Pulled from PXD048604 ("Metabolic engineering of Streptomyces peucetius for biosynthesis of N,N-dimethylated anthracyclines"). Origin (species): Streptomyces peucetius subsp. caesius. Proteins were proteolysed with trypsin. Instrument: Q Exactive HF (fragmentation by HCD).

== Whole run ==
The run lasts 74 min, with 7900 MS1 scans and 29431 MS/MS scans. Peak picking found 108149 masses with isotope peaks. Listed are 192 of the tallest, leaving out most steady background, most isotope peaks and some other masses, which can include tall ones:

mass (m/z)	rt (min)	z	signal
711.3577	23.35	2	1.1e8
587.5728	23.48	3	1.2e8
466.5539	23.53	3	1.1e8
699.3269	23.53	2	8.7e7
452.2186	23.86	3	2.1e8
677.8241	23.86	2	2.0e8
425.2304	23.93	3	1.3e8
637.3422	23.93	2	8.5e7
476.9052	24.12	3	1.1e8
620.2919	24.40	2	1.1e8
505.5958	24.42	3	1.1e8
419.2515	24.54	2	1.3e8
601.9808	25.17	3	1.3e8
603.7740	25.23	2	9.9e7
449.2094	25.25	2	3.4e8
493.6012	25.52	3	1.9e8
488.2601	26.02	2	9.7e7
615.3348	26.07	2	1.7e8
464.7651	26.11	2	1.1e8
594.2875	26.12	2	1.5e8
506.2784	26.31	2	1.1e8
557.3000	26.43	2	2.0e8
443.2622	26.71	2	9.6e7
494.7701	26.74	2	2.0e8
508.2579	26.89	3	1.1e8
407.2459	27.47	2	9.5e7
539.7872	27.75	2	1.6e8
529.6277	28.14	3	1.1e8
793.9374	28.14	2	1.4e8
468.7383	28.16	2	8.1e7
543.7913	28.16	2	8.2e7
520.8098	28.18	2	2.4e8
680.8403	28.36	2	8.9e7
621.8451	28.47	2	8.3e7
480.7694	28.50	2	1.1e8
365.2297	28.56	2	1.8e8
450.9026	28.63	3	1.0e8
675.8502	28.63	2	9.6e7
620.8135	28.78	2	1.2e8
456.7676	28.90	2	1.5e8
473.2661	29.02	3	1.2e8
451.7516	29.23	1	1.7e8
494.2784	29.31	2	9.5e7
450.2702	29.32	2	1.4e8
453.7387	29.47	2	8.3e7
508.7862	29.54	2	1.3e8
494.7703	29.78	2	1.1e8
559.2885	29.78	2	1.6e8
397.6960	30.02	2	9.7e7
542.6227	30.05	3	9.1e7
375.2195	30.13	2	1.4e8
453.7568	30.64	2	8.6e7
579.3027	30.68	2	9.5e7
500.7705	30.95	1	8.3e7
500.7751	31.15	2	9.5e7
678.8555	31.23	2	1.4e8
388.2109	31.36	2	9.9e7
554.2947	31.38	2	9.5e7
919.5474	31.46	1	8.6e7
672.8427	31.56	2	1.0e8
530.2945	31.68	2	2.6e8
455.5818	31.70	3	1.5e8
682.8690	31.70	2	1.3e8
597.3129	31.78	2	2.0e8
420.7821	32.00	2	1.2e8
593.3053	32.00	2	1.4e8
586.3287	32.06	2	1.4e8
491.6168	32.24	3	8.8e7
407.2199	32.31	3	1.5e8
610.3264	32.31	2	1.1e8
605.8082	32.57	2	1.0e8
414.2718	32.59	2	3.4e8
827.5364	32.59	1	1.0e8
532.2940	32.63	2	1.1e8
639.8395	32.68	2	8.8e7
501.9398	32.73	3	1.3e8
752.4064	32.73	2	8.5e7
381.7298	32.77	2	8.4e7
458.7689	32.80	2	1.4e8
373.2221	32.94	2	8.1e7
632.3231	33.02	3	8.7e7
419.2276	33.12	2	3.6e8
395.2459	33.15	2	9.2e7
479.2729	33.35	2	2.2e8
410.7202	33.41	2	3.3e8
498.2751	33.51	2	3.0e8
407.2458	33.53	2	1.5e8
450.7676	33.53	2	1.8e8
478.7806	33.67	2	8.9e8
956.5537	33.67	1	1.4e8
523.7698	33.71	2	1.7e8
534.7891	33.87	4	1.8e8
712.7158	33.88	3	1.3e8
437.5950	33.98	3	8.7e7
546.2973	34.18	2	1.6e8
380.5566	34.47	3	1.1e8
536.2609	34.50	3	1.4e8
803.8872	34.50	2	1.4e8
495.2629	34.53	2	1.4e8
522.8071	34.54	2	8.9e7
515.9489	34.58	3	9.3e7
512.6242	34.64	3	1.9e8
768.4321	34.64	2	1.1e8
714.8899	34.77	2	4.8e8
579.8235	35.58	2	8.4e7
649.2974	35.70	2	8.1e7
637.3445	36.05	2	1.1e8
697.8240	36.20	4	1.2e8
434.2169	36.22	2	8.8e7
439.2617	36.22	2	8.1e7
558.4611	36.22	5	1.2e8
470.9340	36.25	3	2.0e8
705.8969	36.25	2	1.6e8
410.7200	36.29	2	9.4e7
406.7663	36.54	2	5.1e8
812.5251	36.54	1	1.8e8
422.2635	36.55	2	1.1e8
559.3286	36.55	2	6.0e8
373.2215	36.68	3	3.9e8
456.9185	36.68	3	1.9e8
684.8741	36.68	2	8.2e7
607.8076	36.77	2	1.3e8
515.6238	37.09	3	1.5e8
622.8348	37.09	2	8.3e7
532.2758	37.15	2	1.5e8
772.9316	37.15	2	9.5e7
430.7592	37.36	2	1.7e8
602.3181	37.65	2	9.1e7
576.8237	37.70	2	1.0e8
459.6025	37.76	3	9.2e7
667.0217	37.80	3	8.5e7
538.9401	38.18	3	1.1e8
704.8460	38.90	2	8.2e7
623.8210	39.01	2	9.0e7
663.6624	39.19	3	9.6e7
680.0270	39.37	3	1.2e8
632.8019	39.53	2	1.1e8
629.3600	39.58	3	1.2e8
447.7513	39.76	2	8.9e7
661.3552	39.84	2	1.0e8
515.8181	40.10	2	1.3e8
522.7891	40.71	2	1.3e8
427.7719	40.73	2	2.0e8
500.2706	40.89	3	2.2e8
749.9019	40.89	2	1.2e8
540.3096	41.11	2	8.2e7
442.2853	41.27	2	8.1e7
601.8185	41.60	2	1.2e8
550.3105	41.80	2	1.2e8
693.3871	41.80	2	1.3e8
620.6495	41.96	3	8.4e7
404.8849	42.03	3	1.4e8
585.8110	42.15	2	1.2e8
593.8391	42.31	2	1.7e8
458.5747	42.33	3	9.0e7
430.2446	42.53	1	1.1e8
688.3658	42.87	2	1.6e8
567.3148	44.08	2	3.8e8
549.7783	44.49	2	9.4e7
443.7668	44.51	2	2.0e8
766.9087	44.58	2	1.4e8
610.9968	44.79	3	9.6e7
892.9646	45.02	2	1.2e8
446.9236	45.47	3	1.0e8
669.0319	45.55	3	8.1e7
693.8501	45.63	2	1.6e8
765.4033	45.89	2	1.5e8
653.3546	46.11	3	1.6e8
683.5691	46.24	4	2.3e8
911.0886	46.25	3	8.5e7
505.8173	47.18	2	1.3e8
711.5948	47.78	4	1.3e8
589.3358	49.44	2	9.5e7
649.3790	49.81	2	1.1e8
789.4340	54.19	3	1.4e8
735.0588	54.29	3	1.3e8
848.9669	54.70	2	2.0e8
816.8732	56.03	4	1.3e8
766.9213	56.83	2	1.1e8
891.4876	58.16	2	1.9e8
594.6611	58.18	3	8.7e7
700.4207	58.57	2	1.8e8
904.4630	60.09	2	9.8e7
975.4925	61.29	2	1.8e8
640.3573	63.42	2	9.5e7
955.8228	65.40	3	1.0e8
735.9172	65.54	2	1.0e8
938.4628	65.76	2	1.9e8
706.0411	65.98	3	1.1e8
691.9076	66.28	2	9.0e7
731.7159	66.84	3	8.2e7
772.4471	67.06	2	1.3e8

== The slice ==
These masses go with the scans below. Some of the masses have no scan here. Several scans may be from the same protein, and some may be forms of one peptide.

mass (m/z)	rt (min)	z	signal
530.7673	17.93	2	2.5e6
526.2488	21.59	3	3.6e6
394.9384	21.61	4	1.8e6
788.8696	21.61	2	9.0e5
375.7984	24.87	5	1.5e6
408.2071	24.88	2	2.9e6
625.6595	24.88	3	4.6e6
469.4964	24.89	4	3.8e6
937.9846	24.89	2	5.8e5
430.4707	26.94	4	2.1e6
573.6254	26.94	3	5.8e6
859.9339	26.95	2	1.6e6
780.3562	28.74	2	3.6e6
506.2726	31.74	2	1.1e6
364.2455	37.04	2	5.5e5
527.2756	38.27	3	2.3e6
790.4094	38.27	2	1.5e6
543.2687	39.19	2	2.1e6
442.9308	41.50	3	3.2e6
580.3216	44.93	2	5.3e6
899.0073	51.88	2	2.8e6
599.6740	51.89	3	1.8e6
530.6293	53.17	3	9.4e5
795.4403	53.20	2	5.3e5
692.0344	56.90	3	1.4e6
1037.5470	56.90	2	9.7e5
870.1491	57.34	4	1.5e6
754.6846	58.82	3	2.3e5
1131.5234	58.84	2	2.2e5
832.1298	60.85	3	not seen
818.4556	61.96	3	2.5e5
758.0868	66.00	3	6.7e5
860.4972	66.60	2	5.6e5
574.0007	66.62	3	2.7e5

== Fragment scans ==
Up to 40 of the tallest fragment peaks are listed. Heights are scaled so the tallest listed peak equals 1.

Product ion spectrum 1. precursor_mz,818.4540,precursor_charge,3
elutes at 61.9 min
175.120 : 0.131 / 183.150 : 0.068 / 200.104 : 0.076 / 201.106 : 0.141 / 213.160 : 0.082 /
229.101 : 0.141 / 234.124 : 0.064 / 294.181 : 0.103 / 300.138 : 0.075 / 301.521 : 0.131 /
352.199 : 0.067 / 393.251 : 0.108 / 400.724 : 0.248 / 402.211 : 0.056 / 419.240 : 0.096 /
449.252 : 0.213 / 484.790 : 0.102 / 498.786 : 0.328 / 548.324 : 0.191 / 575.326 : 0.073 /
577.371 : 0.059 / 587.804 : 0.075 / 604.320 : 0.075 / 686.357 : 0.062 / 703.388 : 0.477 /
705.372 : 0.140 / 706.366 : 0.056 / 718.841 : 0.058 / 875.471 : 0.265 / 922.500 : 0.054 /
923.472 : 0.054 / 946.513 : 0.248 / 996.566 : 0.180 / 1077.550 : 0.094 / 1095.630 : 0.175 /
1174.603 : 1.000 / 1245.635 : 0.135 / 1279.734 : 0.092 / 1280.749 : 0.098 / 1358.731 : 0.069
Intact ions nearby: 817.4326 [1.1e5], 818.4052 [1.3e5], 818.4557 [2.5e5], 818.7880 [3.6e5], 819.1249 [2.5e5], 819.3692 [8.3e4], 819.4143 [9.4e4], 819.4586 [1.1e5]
Proposed peptide: IGPHAVQPPVVLAPMAGITNAPFR
Assignment confidence: 99%
Interpreted peaks:
y1 +R	175.12
y3 +PF	419.24
y5 +NA	604.32
y6 +T	705.37
y8 +GI	875.47
y9 +A	946.51
y10 +M	1077.55
y11 +P	1174.60
y11 2+	587.80
y12 +A	1245.64
y13 +L	1358.73
b6	575.33
b7 +Q	703.39
b7 2+	352.20
b8 2+ +P	400.72
b9 2+ +P	449.25
b10 +V	996.57
b10 2+	498.79
b11 +V	1095.63
b11 2+	548.32
b13 +LA	1279.73
y3-NH3	402.21
b7-NH3	686.36
internal PM-CO	201.11
internal VL	213.16
internal PM	229.10
internal PPV	294.18
internal APM	300.14
internal PPVV	393.25
internal PPVVLA	577.37

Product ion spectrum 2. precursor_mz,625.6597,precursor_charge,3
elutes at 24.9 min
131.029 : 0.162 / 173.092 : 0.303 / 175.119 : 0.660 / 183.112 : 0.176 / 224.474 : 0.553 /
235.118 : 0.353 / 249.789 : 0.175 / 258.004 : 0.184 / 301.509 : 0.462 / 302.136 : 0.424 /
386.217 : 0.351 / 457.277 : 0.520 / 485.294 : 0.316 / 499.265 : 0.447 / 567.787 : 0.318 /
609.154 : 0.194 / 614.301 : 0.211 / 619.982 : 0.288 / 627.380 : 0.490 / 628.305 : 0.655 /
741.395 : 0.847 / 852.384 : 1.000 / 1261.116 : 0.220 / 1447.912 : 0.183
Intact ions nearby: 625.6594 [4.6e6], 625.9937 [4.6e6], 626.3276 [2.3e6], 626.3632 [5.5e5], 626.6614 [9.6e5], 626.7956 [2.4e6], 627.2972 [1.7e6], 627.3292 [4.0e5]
Proposed peptide: NRLDEIPHETANPGRR
Assignment confidence: 90%
Source protein: Insulinase family protein (OGH68_27900, A0ABY6IIH3)
Interpreted peaks:
y1 +R	175.12
y4 +PGR	485.29
y7 2+ +TAN	386.22
y10 2+ +PHE	567.79
b4	499.27
b5 +E	628.31
b6 +I	741.40
precursor-NH3 3+	619.98
internal TA	173.09
internal PH	235.12
internal ETA	302.14

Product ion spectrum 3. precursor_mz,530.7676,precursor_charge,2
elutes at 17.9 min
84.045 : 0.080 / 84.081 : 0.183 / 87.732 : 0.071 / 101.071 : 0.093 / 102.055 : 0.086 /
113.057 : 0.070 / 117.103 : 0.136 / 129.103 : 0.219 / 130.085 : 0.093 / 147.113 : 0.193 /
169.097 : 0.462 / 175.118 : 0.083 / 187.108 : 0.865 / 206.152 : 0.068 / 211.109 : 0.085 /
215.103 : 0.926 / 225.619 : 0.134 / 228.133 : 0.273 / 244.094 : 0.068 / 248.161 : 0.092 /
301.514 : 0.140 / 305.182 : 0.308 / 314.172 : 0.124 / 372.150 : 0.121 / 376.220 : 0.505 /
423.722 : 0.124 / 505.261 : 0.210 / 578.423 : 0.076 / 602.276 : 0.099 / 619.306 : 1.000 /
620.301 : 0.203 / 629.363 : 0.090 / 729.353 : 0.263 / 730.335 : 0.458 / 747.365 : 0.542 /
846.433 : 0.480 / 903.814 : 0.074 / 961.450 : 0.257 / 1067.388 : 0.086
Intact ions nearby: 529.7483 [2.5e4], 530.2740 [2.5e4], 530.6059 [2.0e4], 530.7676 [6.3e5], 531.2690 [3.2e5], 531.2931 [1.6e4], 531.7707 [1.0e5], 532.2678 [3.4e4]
Proposed peptide: VDVQNEAGTK
Assignment confidence: 99%
Interpreted peaks:
y1 +K	147.11
y2 +T	248.16
y3 +G	305.18
y4 +A	376.22
y5 +E	505.26
y6 +N	619.31
y7 +Q	747.37
y8 +V	846.43
y8 2+	423.72
y9 +D	961.45
b2 +VD	215.10
b3 +V	314.17
y1-H2O	129.10
y1-NH3	130.09
y6-NH3	602.28
y7-H2O	729.35
y7-NH3	730.34
a2	187.11
internal VQ	228.13
internal NE	244.09
internal QNE	372.15
imm E-H2O	84.05
imm K-NH3	84.08
imm Q	101.07
imm E	102.06

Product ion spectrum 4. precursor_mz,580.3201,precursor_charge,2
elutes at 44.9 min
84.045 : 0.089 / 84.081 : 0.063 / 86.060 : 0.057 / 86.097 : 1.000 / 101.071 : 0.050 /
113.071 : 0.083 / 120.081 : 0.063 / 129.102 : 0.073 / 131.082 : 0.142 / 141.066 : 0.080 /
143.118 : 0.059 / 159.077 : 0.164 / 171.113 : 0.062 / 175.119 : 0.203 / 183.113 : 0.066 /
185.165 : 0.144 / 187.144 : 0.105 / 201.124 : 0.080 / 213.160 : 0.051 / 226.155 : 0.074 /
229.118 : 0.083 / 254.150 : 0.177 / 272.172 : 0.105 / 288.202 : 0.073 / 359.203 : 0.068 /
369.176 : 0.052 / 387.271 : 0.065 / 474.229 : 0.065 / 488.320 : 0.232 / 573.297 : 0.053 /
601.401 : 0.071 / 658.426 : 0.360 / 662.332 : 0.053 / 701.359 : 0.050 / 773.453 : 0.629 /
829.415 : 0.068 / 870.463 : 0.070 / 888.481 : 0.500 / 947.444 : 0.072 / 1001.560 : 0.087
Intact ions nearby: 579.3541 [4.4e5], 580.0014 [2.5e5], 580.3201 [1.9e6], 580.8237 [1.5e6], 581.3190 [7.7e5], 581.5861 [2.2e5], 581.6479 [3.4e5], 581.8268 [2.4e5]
Proposed peptide: GTLDN(+0.98)GLTVLR
Assignment confidence: 99%
Source protein: Insulinase family protein (OGH68_27900, A0ABY6IIH3)
Interpreted peaks:
y1 +R	175.12
y2 +L	288.20
y3 +V	387.27
y4 +T	488.32
y5 +L	601.40
y6 +G	658.43
y7 +N(+0.98)	773.45
y8 +D	888.48
y9 +L	1001.56
b2 +GT	159.08
y8-H2O	870.46
b2-H2O	141.07
b3-H2O	254.15
b4-H2O	369.18
a2	131.08
internal GL-CO	143.12
internal GL	171.11
internal TV-H2O	183.11
internal VL-CO	185.17
internal TV	201.12
internal VL	213.16
internal LD	229.12
imm L/I	86.10

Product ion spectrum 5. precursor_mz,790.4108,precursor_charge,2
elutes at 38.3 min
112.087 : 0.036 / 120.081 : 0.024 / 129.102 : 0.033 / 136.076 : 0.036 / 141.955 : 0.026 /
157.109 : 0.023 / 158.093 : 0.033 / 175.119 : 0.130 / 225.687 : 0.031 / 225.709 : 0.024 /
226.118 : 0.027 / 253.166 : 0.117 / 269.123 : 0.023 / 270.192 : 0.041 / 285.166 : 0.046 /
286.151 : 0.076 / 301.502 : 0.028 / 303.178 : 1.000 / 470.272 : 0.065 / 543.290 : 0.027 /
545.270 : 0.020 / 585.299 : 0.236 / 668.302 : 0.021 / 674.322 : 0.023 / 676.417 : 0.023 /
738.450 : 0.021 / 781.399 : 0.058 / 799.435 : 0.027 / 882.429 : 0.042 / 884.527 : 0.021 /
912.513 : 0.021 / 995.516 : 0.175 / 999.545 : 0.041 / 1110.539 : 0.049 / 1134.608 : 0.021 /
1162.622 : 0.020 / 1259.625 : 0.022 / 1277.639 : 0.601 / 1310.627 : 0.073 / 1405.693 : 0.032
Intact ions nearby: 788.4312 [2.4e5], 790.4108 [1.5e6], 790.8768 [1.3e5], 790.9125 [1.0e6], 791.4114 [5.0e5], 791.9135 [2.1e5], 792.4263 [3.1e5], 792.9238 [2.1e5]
Proposed peptide: LRAEDLTLSYDQR
Assignment confidence: 99%
Interpreted peaks:
y1 +R	175.12
y2 +Q	303.18
y5 +SYD	668.30
y7 +TL	882.43
y8 +L	995.52
y9 +D	1110.54
y11 +AE	1310.63
b2 +LR	270.19
b4 +AE	470.27
b5 +D	585.30
b7 +LT	799.44
b8 +L	912.51
b9 +S	999.55
b10 +Y	1162.62
b11 +D	1277.64
b12 +Q	1405.69
y1-H2O	157.11
y1-NH3	158.09
y2-H2O	285.17
y2-NH3	286.15
b2-NH3	253.17
b11-H2O	1259.63
a10	1134.61
imm R-NH3	112.09
imm Y	136.08

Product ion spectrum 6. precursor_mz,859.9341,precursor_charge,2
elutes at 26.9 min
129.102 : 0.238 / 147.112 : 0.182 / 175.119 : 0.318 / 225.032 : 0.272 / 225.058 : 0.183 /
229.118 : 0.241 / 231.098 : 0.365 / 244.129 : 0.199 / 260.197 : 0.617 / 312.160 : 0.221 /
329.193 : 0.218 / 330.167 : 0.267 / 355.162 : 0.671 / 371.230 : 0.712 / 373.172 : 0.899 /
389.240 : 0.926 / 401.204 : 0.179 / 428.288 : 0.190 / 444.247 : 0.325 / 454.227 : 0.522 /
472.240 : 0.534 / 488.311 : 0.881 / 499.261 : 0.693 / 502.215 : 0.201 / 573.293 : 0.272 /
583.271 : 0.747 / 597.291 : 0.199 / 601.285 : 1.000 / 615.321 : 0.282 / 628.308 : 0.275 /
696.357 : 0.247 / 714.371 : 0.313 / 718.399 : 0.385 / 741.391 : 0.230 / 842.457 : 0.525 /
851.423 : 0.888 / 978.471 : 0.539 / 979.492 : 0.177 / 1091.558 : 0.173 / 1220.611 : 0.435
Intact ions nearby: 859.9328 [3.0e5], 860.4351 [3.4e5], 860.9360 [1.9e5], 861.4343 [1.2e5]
Relative to scan 2, this peptide measures about 156.10 Da lighter. The peaks in common include that scan's b4, b5, b6 and y1. Moved by the same mass: that scan's y4 to 329.19 (y3 here).
Proposed peptide: NRLDEIPHETANPGR
Assignment confidence: 90%
Source protein: Insulinase family protein (OGH68_27900, A0ABY6IIH3)
Interpreted peaks:
y1 +R	175.12
y3 +PG	329.19
y6 +TAN	615.32
y9 +PHE	978.47
y10 +I	1091.56
y11 +E	1220.61
b4	499.26
b5 +E	628.31
b6 +I	741.39
precursor-NH3 2+	851.42

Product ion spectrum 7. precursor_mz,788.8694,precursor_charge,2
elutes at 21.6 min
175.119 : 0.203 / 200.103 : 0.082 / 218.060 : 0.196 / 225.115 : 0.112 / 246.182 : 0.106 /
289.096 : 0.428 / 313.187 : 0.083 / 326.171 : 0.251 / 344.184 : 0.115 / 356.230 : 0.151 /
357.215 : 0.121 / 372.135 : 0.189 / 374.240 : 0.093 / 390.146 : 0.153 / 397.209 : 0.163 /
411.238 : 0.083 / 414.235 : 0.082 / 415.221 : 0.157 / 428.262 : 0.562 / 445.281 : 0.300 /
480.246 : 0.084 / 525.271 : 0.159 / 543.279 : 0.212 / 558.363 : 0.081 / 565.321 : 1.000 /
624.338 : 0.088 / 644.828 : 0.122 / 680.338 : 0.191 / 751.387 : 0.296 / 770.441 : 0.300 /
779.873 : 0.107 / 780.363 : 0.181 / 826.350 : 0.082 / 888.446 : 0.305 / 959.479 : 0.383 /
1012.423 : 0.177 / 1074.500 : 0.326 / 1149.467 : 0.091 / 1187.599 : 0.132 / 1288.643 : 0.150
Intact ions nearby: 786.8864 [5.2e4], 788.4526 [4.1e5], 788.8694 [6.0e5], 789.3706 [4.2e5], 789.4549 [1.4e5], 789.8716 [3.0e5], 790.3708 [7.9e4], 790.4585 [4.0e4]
Proposed peptide: C(+57.02)GATLDAHADHPGVR
Assignment confidence: 99%
Source protein: Insulinase family protein (OGH68_27900, A0ABY6IIH3)
Interpreted peaks:
y1 +R	175.12
y4 +PGV	428.26
y5 +H	565.32
y6 +D	680.34
y7 +A	751.39
y8 +H	888.45
y9 +A	959.48
y9 2+	480.25
y10 +D	1074.50
y11 +L	1187.60
y12 +T	1288.64
y12 2+	644.83
b2 +C(+57.02)G	218.06
b3 +A	289.10
b4 +T	390.15
b8	826.35
b10 +AD	1012.42
b11 +H	1149.47
y4-NH3	411.24
b4-H2O	372.14
precursor-H2O 2+	779.87
precursor-NH3 2+	780.36

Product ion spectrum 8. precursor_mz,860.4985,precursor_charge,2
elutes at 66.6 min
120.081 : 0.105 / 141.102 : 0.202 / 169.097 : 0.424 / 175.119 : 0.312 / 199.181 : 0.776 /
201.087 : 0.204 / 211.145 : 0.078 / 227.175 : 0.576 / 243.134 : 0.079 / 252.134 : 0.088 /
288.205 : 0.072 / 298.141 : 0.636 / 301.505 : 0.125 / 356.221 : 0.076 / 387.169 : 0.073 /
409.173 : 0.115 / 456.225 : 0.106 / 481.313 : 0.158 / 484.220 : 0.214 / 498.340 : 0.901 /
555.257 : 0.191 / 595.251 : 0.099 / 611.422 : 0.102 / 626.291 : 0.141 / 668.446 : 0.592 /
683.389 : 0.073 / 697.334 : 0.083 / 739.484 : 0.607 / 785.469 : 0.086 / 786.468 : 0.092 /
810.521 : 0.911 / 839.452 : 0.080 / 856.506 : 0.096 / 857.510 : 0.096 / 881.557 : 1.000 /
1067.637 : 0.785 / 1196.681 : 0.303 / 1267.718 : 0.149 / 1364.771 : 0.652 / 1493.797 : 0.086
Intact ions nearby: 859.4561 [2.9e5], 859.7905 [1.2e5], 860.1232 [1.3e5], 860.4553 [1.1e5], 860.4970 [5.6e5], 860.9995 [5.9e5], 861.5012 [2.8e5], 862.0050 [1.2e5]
Proposed peptide: LLEPAEWAAAGIPLLR
Assignment confidence: 99%
Source protein: Uncharacterized protein (OGH68_27765, A0ABY6IG43)
Interpreted peaks:
y1 +R	175.12
y2 +L	288.21
y4 +PL	498.34
y5 +I	611.42
y6 +G	668.45
y7 +A	739.48
y8 +A	810.52
y9 +A	881.56
y10 +W	1067.64
y11 +E	1196.68
y12 +A	1267.72
y13 +P	1364.77
b2 +LL	227.18
b3 +E	356.22
y4-NH3	481.31
a2	199.18
internal PA-CO	141.10
internal PA	169.10
internal AE	201.09
internal IP	211.15
internal LE	243.13
internal EPA	298.14
internal AEW	387.17
internal PAEW	484.22
internal PAEWA	555.26
internal PAEWAA	626.29

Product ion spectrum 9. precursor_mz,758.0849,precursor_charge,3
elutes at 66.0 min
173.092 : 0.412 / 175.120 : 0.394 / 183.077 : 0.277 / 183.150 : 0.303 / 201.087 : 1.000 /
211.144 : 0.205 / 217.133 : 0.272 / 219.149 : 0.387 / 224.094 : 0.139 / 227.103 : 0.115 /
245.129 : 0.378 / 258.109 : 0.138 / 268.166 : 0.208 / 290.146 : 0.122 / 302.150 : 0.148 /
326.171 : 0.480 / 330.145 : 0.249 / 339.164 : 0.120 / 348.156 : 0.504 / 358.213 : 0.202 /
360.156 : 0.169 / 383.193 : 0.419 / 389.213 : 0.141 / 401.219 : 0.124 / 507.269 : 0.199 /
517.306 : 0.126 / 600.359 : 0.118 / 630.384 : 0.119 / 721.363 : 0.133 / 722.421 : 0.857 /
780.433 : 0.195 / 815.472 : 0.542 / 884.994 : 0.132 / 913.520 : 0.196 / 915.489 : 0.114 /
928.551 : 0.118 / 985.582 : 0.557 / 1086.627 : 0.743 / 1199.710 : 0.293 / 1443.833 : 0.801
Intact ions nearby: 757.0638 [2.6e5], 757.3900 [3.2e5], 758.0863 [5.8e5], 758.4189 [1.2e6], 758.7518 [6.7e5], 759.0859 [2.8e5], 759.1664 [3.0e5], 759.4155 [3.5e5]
Proposed peptide: EAFVGPLDPFLTGIGQLKVDR
Assignment confidence: 99%
Interpreted peaks:
y1 +R	175.12
y2 +D	290.15
y3 +V	389.21
y4 +K	517.31
y5 +L	630.38
y7 +GQ	815.47
y8 +I	928.55
y9 +G	985.58
y10 +T	1086.63
y11 +L	1199.71
y11 2+	600.36
y13 +PF	1443.83
y13 2+	722.42
y16 2+ +PLD	884.99
y17 2+ +G	913.52
b2 +EA	201.09
b3 +F	348.16
b2-H2O	183.08
b3-H2O	330.15
a2	173.09
internal PL-CO	183.15
internal PL	211.14
internal PF-CO	217.13
internal PF	245.13
internal GPL	268.17
internal PLD	326.17
internal PFL	358.21
internal DPF	360.16
internal GPLD	383.19
internal FVGP	401.22

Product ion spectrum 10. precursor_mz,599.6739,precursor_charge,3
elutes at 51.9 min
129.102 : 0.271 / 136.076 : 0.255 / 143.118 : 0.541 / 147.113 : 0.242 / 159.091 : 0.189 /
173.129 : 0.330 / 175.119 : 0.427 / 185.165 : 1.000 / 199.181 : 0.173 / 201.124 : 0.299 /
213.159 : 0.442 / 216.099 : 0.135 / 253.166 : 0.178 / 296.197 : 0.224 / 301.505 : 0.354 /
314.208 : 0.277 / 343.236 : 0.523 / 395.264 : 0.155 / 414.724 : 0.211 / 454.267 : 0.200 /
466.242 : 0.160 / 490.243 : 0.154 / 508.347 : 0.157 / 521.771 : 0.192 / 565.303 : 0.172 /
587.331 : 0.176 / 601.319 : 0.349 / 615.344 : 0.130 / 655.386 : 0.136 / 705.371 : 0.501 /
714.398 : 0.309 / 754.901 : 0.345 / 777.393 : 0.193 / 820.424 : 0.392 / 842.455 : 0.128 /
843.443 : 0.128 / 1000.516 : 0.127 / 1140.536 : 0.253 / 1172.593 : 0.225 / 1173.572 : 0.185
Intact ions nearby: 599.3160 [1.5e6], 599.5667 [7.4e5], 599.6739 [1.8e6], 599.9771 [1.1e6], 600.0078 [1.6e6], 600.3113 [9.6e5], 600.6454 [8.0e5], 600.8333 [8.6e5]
Proposed peptide: LVTVLVGDASQIEEPVK
Assignment confidence: 99%
Source protein: Insulinase family protein (OGH68_27900, A0ABY6IIH3)
Interpreted peaks:
y1 +K	147.11
y3 +PV	343.24
y5 +EE	601.32
y6 +I	714.40
y7 +Q	842.46
y9 +AS	1000.52
y11 +GD	1172.59
b2 +LV	213.16
b3 +T	314.21
y1-H2O	129.10
y4-H2O	454.27
b3-H2O	296.20
b4-H2O	395.26
b5-H2O	508.35
a2	185.17
internal VT-CO	173.13
internal VT	201.12
internal SQ	216.10

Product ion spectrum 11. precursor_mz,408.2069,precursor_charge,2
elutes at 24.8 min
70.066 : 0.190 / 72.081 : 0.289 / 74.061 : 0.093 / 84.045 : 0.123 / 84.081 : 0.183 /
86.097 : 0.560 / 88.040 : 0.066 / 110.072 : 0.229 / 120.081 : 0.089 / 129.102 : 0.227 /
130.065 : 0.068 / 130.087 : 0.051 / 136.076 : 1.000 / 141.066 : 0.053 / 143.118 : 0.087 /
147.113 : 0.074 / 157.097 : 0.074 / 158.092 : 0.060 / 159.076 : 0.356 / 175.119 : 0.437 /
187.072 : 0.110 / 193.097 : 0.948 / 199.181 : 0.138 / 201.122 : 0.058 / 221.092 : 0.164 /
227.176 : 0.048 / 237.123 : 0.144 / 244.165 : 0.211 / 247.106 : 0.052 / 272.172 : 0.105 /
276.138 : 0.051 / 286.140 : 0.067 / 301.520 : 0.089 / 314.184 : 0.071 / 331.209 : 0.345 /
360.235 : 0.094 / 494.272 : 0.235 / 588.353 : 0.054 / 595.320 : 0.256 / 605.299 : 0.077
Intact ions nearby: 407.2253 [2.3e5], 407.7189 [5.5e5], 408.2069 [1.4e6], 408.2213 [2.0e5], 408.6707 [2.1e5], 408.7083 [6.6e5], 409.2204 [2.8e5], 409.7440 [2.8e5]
Proposed peptide: GYTYGVR
Assignment confidence: 99%
Source protein: Insulinase family protein (OGH68_27900, A0ABY6IIH3)
Interpreted peaks:
y1 +R	175.12
y3 +GV	331.21
y4 +Y	494.27
y5 +T	595.32
b2 +GY	221.09
y1-NH3	158.09
y3-NH3	314.18
a2	193.10
internal GV-CO	129.10
internal GV	157.10
imm V	72.08
imm T	74.06
imm Y	136.08

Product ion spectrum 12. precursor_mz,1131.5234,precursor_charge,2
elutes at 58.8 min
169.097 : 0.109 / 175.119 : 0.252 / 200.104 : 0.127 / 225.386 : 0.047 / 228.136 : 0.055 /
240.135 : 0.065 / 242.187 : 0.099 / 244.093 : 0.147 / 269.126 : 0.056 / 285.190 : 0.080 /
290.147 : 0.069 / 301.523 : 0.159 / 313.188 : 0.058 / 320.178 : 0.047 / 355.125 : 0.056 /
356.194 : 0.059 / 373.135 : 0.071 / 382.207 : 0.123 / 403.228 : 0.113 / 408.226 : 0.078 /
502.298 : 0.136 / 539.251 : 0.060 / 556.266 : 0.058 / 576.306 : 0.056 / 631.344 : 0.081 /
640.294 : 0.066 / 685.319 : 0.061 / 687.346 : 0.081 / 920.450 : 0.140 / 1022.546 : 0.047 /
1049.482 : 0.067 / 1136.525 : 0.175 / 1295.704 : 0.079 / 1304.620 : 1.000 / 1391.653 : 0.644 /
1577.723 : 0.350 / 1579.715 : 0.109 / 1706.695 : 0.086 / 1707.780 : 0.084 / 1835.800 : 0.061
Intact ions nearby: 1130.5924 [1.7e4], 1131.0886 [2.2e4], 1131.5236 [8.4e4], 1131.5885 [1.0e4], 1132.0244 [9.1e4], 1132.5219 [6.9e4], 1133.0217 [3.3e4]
Proposed peptide: AAGLNEEWSPASESMAEVLDR
Assignment confidence: 99%
Interpreted peaks:
y1 +R	175.12
y2 +D	290.15
y3 +L	403.23
y4 +V	502.30
y5 +E	631.34
y8 +SMA	920.45
y9 +E	1049.48
y10 +S	1136.53
y12 +PA	1304.62
y13 +S	1391.65
y14 +W	1577.72
y16 +EE	1835.80
b3 +AAG	200.10
b4 +L	313.19
b6 +NE	556.27
b7 +E	685.32
b6-NH3	539.25
a4	285.19
internal PA	169.10
internal LN	228.14
internal NE	244.09
internal NEE-H2O	355.13
internal AGLN	356.19
internal NEE	373.14

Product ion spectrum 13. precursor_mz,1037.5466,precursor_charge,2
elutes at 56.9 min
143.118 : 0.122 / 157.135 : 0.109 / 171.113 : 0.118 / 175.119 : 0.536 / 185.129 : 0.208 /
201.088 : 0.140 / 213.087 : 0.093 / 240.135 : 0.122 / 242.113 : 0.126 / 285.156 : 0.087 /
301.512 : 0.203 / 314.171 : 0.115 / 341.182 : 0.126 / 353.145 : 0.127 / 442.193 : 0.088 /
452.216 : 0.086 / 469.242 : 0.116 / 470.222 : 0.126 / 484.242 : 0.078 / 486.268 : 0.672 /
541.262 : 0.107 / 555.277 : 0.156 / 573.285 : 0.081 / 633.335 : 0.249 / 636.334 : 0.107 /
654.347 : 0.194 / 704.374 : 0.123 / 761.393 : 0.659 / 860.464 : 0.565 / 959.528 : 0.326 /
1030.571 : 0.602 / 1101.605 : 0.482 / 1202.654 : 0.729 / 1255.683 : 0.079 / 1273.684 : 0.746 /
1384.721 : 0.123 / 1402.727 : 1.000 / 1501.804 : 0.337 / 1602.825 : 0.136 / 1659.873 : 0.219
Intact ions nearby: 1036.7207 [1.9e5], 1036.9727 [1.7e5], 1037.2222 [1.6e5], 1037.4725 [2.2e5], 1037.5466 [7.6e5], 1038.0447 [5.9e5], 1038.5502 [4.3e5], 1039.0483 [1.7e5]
Proposed peptide: LAETGTVEATAAVVGAFPVDR
Assignment confidence: 99%
Source protein: Insulinase family protein (OGH68_27900, A0ABY6IIH3)
Interpreted peaks:
y1 +R	175.12
y4 +PVD	486.27
y5 +F	633.34
y6 +A	704.37
y7 +G	761.39
y8 +V	860.46
y9 +V	959.53
y10 +A	1030.57
y11 +A	1101.61
y12 +T	1202.65
y13 +A	1273.68
y14 +E	1402.73
y15 +V	1501.80
y17 +GT	1659.87
b2 +LA	185.13
b3 +E	314.17
b6 +TGT	573.29
y4-NH3	469.24
y13-H2O	1255.68
y14-H2O	1384.72
b6-H2O	555.28
b7-H2O	654.35
a2	157.14
internal AV-CO	143.12
internal AV	171.11
internal AE	201.09

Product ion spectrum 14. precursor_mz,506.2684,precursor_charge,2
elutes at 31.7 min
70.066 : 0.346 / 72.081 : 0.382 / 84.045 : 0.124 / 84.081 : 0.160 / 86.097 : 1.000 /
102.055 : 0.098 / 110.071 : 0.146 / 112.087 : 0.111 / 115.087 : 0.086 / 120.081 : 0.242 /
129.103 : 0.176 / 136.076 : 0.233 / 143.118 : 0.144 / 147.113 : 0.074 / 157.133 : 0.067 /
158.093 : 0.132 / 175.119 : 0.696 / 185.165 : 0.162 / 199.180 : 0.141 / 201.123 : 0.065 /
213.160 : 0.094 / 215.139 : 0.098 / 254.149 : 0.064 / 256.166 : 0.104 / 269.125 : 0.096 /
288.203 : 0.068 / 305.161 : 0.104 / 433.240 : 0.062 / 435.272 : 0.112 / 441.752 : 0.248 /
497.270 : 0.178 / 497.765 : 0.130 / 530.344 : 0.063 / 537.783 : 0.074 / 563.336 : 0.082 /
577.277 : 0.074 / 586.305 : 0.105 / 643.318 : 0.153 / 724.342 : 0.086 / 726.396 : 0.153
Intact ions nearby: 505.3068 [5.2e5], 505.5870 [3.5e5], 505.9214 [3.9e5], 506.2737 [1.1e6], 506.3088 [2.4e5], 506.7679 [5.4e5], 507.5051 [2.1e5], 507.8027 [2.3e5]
Proposed peptide: ERYQFLR
Assignment confidence: 90%
Interpreted peaks:
y1 +R	175.12
y2 +L	288.20
y3 +F	435.27
y4 +Q	563.34
y5 +Y	726.40
y6 2+ +R	441.75
b4	577.28
b5 +F	724.34
y1-NH3	158.09
y6-NH3 2+	433.24
b2-NH3	269.13
a1	102.06
precursor-H2O 2+	497.27
precursor-NH3 2+	497.77
imm E-H2O	84.05
imm L/I	86.10
imm R-NH3	112.09
imm F	120.08
imm Y	136.08

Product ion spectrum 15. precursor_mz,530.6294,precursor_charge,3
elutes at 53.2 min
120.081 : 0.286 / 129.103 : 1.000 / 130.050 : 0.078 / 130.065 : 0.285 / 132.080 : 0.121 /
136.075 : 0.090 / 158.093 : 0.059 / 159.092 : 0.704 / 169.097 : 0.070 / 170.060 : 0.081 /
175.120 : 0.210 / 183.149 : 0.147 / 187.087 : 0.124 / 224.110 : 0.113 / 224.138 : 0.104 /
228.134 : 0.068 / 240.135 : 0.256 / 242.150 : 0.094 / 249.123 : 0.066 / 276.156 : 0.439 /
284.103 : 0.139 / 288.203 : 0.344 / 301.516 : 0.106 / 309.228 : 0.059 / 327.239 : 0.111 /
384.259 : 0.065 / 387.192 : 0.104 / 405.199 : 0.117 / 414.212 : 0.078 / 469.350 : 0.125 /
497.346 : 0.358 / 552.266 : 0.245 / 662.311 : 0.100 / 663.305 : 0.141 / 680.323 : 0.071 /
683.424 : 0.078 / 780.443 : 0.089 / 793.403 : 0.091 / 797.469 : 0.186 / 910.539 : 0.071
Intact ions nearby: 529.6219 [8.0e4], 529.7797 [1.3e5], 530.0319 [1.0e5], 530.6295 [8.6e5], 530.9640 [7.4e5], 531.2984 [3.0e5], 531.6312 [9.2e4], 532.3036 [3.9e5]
Proposed peptide: KVVGIWNLQFEKE
Assignment confidence: 99%
Interpreted peaks:
y2 +KE	276.16
y3 +E	405.20
y4 +F	552.27
y5 +Q	680.32
y6 +L	793.40
b3 +KVV	327.24
b4 +G	384.26
b5 +I	497.35
b6 +W	683.42
b7 +N	797.47
b8 +L	910.54
y1-H2O	130.05
y3-H2O	387.19
y5-H2O	662.31
y5-NH3	663.31
b3-H2O	309.23
b7-NH3	780.44
a5	469.35
internal NL	228.13
internal LQ	242.15
internal IWN	414.21
imm F	120.08
imm W	159.09

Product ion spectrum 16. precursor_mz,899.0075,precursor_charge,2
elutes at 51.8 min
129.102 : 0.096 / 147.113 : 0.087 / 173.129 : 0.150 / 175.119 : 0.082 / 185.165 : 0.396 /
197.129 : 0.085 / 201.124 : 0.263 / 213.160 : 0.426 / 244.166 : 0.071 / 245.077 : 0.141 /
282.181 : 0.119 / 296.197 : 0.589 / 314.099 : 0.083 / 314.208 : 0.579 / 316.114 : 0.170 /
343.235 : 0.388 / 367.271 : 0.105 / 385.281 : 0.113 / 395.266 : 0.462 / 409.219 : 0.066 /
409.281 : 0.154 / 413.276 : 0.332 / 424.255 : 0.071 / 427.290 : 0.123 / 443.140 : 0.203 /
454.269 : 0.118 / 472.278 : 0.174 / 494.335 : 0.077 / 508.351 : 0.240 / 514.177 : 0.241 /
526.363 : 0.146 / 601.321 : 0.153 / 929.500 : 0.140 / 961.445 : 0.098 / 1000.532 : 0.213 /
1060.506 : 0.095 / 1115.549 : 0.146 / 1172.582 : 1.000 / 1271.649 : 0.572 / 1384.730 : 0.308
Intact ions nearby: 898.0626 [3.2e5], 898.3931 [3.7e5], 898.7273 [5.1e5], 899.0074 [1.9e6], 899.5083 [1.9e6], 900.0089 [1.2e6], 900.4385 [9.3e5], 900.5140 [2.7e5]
The same neutral mass as scan 10, at another charge and at about the same time. Shared peaks include scan 10's b2, b3, y1, y3, y5, y9 and y11.
Proposed peptide: LVTVLVGDASQIEEPVK
Assignment confidence: 99%
Source protein: Insulinase family protein (OGH68_27900, A0ABY6IIH3)
Interpreted peaks:
y1 +K	147.11
y3 +PV	343.24
y4 +E	472.28
y5 +E	601.32
y8 +SQI	929.50
y9 +A	1000.53
y11 +GD	1172.58
y12 +V	1271.65
y13 +L	1384.73
b2 +LV	213.16
b3 +T	314.21
b4 +V	413.28
b5 +L	526.36
y1-H2O	129.10
y4-H2O	454.27
b3-H2O	296.20
b4-H2O	395.27
b5-H2O	508.35
a2	185.17
a4	385.28
internal VT-CO	173.13
internal PV	197.13
internal VT	201.12

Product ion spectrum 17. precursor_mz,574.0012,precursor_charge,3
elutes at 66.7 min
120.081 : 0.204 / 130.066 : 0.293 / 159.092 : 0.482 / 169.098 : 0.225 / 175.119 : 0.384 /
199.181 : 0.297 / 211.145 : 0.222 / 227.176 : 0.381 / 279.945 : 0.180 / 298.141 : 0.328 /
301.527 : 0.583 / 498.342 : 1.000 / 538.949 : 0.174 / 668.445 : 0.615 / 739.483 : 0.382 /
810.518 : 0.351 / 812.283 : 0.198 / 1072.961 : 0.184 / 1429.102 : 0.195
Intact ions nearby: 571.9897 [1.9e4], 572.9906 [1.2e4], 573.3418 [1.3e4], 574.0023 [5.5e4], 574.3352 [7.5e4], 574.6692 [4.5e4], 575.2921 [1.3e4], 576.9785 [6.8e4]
Same neutral mass as scan 8, at another charge and at about the same time. Shared peaks include that scan's b2, y1, y4, y6, y7 and y8.
Proposed peptide: LLEPAEWAAAGIPLLR
Assignment confidence: 90%
Source protein: Uncharacterized protein (OGH68_27765, A0ABY6IG43)
Interpreted peaks:
y1 +R	175.12
y4 +PLL	498.34
y6 +GI	668.45
y7 +A	739.48
y8 +A	810.52
b2 +LL	227.18
a2	199.18
internal PA	169.10
internal IP	211.15
internal EPA	298.14
imm W	159.09

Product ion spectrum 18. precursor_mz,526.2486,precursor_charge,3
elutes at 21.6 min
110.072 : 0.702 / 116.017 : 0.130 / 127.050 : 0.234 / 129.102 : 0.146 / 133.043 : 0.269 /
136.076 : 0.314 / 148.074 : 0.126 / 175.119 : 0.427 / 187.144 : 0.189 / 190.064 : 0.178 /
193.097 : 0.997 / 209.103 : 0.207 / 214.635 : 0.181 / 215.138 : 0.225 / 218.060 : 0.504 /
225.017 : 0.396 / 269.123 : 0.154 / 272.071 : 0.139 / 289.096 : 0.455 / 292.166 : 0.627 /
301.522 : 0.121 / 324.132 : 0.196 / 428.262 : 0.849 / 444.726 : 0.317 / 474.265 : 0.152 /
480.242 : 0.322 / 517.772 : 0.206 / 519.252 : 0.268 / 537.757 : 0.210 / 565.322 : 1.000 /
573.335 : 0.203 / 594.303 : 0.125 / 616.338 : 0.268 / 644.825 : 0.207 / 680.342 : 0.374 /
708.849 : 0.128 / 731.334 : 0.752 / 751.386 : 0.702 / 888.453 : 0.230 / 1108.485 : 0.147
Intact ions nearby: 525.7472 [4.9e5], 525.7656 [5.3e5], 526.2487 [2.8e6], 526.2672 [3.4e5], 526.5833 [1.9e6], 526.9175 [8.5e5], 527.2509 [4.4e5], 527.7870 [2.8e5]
Same neutral mass as scan 7, at another charge and at about the same time. Recurring here: scan 7's y1, y4, y5, y6, y7, y8, y9 2+ and y12 2+.
Proposed peptide: C(+57.02)GATLDAHADHPGVR
Assignment confidence: 99%
Source protein: Insulinase family protein (OGH68_27900, A0ABY6IIH3)
Interpreted peaks:
y1 +R	175.12
y4 +PGV	428.26
y4 2+	214.64
y5 +H	565.32
y6 +D	680.34
y7 +A	751.39
y8 +H	888.45
y8 2+	444.73
y9 2+ +A	480.24
y10 2+ +D	537.76
y11 2+ +L	594.30
y12 2+ +T	644.83
y14 2+ +GA	708.85
b2 +C(+57.02)G	218.06
b3 +A	289.10
a1	133.04
a2	190.06
internal TL-CO	187.14
internal AH	209.10
internal TL	215.14
internal DAH	324.13
imm H	110.07

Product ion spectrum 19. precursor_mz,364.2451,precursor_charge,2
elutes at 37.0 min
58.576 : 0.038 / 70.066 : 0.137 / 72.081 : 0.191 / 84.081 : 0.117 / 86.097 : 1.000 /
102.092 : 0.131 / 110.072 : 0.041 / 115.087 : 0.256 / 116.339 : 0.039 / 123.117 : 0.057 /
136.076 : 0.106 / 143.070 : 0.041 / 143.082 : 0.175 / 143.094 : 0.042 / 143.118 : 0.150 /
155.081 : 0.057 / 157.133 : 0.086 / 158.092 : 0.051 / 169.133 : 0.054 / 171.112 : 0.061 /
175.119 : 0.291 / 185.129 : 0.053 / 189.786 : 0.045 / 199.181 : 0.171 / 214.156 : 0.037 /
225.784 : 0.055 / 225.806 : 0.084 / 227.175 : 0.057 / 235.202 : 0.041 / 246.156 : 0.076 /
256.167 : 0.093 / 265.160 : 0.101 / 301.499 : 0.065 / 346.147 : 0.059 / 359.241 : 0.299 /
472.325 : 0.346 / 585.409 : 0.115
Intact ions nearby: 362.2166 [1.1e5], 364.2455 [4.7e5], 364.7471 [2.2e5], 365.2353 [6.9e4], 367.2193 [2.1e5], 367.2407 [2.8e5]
Proposed peptide: AALLLAR
Assignment confidence: 95%
Source protein: ATP-binding cassette domain-containing protein (OGH68_32475, A0ABY6IFB1)
Interpreted peaks:
y1 +R	175.12
y2 +A	246.16
y3 +L	359.24
y4 +L	472.33
y5 +L	585.41
b2 +AA	143.08
b3 +L	256.17
y1-NH3	158.09
a2	115.09
internal AL-CO	157.13
internal AL	185.13
internal LL-CO	199.18
internal LL	227.18
imm L/I	86.10

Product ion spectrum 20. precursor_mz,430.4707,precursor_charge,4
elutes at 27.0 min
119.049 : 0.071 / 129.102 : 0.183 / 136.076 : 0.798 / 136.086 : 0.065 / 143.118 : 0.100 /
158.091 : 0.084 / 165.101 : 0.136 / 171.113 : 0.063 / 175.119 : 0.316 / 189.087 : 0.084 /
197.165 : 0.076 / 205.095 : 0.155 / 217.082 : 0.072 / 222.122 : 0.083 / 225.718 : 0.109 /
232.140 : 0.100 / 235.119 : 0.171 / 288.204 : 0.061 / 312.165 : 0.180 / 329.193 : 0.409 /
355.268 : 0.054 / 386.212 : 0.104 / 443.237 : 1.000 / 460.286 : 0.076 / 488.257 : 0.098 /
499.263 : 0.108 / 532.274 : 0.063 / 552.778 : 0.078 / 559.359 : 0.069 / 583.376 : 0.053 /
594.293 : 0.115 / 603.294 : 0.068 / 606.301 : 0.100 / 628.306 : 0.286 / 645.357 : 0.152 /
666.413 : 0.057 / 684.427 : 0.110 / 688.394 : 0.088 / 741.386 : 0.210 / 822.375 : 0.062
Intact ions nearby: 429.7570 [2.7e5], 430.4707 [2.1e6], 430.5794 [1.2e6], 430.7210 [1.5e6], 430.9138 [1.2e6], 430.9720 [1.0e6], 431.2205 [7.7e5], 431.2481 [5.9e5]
Same neutral mass as scan 6, at another charge and at about the same time. Shared peaks include that scan's b4, b5, b6, y1 and y3.
Proposed peptide: NRLDEIPHETANPGR
Assignment confidence: 99%
Source protein: Insulinase family protein (OGH68_27900, A0ABY6IIH3)
Interpreted peaks:
y1 +R	175.12
y2 +G	232.14
y3 +P	329.19
y3 2+	165.10
y4 +N	443.24
y4 2+	222.12
b4	499.26
b5 +E	628.31
b6 +I	741.39
b8 2+ +PH	488.26
b9 2+ +E	552.78
b10 2+ +T	603.29
y1-NH3	158.09
y3-NH3	312.17
b10-H2O 2+	594.29
internal PH	235.12

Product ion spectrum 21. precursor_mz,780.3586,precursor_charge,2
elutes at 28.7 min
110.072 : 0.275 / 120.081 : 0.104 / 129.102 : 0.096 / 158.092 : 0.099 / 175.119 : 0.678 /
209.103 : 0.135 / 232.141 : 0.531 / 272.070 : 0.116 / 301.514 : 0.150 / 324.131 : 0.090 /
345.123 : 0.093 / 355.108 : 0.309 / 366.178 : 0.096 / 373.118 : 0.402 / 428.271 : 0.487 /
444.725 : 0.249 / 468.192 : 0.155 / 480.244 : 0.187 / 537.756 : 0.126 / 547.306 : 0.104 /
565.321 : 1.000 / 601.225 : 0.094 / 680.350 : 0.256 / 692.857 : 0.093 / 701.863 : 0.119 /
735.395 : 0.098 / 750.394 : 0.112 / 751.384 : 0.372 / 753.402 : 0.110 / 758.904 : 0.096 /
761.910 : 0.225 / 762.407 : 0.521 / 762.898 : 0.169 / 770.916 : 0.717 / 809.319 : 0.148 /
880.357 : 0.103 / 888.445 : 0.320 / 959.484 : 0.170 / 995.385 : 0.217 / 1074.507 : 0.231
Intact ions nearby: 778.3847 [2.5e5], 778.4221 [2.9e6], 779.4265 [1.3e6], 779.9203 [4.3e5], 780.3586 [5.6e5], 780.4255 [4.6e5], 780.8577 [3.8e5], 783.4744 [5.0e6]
Against scan 18, this peptide measures about 17.02 Da lighter. Recurring here: scan 18's y1, y5, y6, y7, y8, y8 2+, y9 2+ and y10 2+. Shifted by that mass: that scan's b3 to 272.07.
Proposed peptide: C(+39.99)GATLDAHADHPGVR
Assignment confidence: 70%
Source protein: Insulinase family protein (OGH68_27900, A0ABY6IIH3), if the peptide is right
Interpreted peaks:
y1 +R	175.12
y5	565.32
y6 +D	680.35
y7 +A	751.38
y8 +H	888.45
y8 2+	444.73
y9 +A	959.48
y9 2+	480.24
y10 +D	1074.51
y10 2+	537.76
b3 +C(+39.99)GA	272.07
b4 +T	373.12
b6 +LD	601.23
b8 +AH	809.32
b9 +A	880.36
b10 +D	995.39
y1-NH3	158.09
b4-H2O	355.11
b5-H2O	468.19
a4	345.12
internal AH	209.10
internal DAH	324.13
imm H	110.07

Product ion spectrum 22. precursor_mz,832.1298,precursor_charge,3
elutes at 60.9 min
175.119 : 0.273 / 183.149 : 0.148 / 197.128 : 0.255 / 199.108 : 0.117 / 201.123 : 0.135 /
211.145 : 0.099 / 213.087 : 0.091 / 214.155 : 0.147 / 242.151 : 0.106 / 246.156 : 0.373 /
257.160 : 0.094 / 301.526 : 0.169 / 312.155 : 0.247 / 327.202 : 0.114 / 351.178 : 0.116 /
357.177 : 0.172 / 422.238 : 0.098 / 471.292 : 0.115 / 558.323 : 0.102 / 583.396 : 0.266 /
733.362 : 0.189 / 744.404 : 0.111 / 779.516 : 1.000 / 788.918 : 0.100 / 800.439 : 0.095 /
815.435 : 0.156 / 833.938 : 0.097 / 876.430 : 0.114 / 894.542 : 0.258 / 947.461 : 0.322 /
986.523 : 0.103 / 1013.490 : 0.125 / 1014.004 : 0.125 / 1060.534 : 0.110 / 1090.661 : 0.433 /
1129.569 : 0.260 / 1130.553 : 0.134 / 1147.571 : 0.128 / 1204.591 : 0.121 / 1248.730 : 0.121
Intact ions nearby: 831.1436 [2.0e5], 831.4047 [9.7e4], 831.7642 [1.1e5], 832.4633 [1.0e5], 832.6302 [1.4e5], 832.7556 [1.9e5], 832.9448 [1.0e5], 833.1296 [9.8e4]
Proposed peptide: AAAHPDGIVDLSVGTPVDPVPVVIR
Assignment confidence: 90%
Interpreted peaks:
y1 +R	175.12
y5	583.40
y7 +PV	779.52
y8 +D	894.54
y10 +PV	1090.66
y12 +GT	1248.73
b4	351.18
b8	733.36
b10 +VD	947.46
b11 +L	1060.53
b12 +S	1147.57
b12-H2O	1129.57
internal PV	197.13
internal TP	199.11
internal LS	201.12
internal PD	213.09
internal PVD	312.16

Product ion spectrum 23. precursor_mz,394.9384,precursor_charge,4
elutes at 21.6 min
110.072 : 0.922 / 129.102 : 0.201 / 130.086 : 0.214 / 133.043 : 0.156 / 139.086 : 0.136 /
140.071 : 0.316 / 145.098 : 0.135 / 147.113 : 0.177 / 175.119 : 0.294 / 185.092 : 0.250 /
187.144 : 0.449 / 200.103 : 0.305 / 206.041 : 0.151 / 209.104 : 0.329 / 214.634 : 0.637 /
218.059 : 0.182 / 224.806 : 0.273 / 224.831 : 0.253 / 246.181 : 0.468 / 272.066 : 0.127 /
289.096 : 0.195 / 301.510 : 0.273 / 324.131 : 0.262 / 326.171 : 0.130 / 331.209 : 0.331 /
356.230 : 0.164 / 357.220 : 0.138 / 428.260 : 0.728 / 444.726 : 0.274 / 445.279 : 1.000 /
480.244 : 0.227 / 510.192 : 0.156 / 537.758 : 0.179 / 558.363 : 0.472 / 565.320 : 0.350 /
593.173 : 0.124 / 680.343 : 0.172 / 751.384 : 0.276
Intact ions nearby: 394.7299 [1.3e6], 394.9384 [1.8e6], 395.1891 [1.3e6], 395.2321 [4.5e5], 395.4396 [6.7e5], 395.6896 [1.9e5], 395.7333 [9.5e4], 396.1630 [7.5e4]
Same neutral mass as scan 7, in a different charge state and at about the same time. The peaks in common include scan 7's b2, b3, y1, y4, y5, y6, y7 and y9 2+.
Proposed peptide: C(+57.02)GATLDAHADHPGVR
Assignment confidence: 99%
Source protein: Insulinase family protein (OGH68_27900, A0ABY6IIH3)
Interpreted peaks:
y1 +R	175.12
y3 +GV	331.21
y4 +P	428.26
y4 2+	214.63
y5 +H	565.32
y6 +D	680.34
y7 +A	751.38
y8 2+ +H	444.73
y9 2+ +A	480.24
y10 2+ +D	537.76
b2 +C(+57.02)G	218.06
b3 +A	289.10
a1	133.04
internal AH	209.10
internal DAH	324.13
imm H	110.07

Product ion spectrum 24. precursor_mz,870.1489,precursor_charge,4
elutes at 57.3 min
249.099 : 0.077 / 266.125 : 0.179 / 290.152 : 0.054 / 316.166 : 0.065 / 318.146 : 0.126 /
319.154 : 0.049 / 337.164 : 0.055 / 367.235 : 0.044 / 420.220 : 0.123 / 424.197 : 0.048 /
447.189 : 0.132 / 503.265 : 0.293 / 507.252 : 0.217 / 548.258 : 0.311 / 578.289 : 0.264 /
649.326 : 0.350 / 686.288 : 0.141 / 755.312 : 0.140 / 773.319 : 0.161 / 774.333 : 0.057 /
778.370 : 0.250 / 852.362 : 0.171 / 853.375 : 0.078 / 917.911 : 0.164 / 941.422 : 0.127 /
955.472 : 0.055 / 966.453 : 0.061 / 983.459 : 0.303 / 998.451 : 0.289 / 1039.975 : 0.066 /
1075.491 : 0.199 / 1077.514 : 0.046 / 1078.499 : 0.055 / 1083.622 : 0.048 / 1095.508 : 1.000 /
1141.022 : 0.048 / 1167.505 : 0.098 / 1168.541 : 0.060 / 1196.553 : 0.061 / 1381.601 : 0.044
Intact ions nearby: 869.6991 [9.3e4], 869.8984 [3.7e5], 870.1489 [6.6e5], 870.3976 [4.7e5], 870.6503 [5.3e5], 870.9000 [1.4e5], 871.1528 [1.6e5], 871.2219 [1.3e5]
Proposed peptide: HQASFDSPLPGWTSHADPFAMTPGYEAASGSTR with an M+1 precursor
Assignment confidence: 99%
Interpreted peaks:
y4	420.22
y5 +S	507.25
y6 +A	578.29
y7 +A	649.33
y8 +E	778.37
y10 +GY	998.45
y11 +P	1095.51
y11 2+	548.26
y12 +T	1196.55
b2 +HQ	266.13
b3 +A	337.16
b4 +S	424.20
b6 +FD	686.29
b7 +S	773.32
b9 +PL	983.46
b17 2+	917.91
b19 2+ +PF	1039.98
b20 2+ +A	1075.49
y14-NH3	1381.60
b2-NH3	249.10
b3-H2O	319.15
b7-H2O	755.31
b8-H2O	852.36
internal PFA	316.17
internal PGY	318.15
internal FDSP	447.19

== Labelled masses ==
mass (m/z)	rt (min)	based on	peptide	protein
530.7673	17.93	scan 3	VDVQNEAGTK	-
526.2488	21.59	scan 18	C(+57.02)GATLDAHADHPGVR	Insulinase family protein (A0ABY6IIH3)
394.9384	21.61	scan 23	C(+57.02)GATLDAHADHPGVR	Insulinase family protein (A0ABY6IIH3)
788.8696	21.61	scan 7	C(+57.02)GATLDAHADHPGVR	Insulinase family protein (A0ABY6IIH3)
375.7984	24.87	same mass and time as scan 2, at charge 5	NRLDEIPHETANPGRR	Insulinase family protein (A0ABY6IIH3)
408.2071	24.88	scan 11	GYTYGVR	Insulinase family protein (A0ABY6IIH3)
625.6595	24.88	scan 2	NRLDEIPHETANPGRR	Insulinase family protein (A0ABY6IIH3)
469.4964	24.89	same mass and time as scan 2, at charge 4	NRLDEIPHETANPGRR	Insulinase family protein (A0ABY6IIH3)
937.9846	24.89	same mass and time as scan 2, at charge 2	NRLDEIPHETANPGRR	Insulinase family protein (A0ABY6IIH3)
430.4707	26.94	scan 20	NRLDEIPHETANPGR	Insulinase family protein (A0ABY6IIH3)
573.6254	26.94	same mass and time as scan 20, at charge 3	NRLDEIPHETANPGR	Insulinase family protein (A0ABY6IIH3)
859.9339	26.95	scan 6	NRLDEIPHETANPGR	Insulinase family protein (A0ABY6IIH3)
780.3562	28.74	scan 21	C(+39.99)GATLDAHADHPGVR (uncertain)	Insulinase family protein (A0ABY6IIH3), if the peptide is right
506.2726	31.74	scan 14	ERYQFLR	-
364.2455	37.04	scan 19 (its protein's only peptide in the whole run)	AALLLAR	ATP-binding cassette domain-containing protein (A0ABY6IFB1) (rests on one peptide)
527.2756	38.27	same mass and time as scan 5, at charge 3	LRAEDLTLSYDQR	-
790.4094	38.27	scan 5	LRAEDLTLSYDQR	-
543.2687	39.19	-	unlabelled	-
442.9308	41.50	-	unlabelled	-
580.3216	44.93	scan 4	GTLDN(+0.98)GLTVLR	Insulinase family protein (A0ABY6IIH3)
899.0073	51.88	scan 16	LVTVLVGDASQIEEPVK	Insulinase family protein (A0ABY6IIH3)
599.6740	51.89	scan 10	LVTVLVGDASQIEEPVK	Insulinase family protein (A0ABY6IIH3)
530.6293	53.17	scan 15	KVVGIWNLQFEKE	-
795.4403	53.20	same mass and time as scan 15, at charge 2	KVVGIWNLQFEKE	-
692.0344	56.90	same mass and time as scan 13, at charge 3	LAETGTVEATAAVVGAFPVDR	Insulinase family protein (A0ABY6IIH3)
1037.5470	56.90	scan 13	LAETGTVEATAAVVGAFPVDR	Insulinase family protein (A0ABY6IIH3)
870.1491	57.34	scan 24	HQASFDSPLPGWTSHADPFAMTPGYEAASGSTR with an M+1 precursor	-
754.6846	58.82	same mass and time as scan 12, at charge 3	AAGLNEEWSPASESMAEVLDR	-
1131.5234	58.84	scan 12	AAGLNEEWSPASESMAEVLDR	-
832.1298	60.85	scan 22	AAAHPDGIVDLSVGTPVDPVPVVIR	-
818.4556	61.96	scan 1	IGPHAVQPPVVLAPMAGITNAPFR	-
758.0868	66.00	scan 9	EAFVGPLDPFLTGIGQLKVDR	-
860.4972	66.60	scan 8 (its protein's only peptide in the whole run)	LLEPAEWAAAGIPLLR	Uncharacterized protein (A0ABY6IG43) (rests on one peptide)
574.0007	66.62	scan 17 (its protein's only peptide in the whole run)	LLEPAEWAAAGIPLLR	Uncharacterized protein (A0ABY6IG43) (rests on one peptide)

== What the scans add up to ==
- Scans 2, 4, 6, 7, 10, 11, 13, 16, 18, 20 and 23: 7 peptides of Insulinase family protein (OGH68_27900, A0ABY6IIH3). These scans cover residues 23-33, 89-103, 140-155, 302-308 and 406-443 of its 455 residues. Scan 21 may belong here too.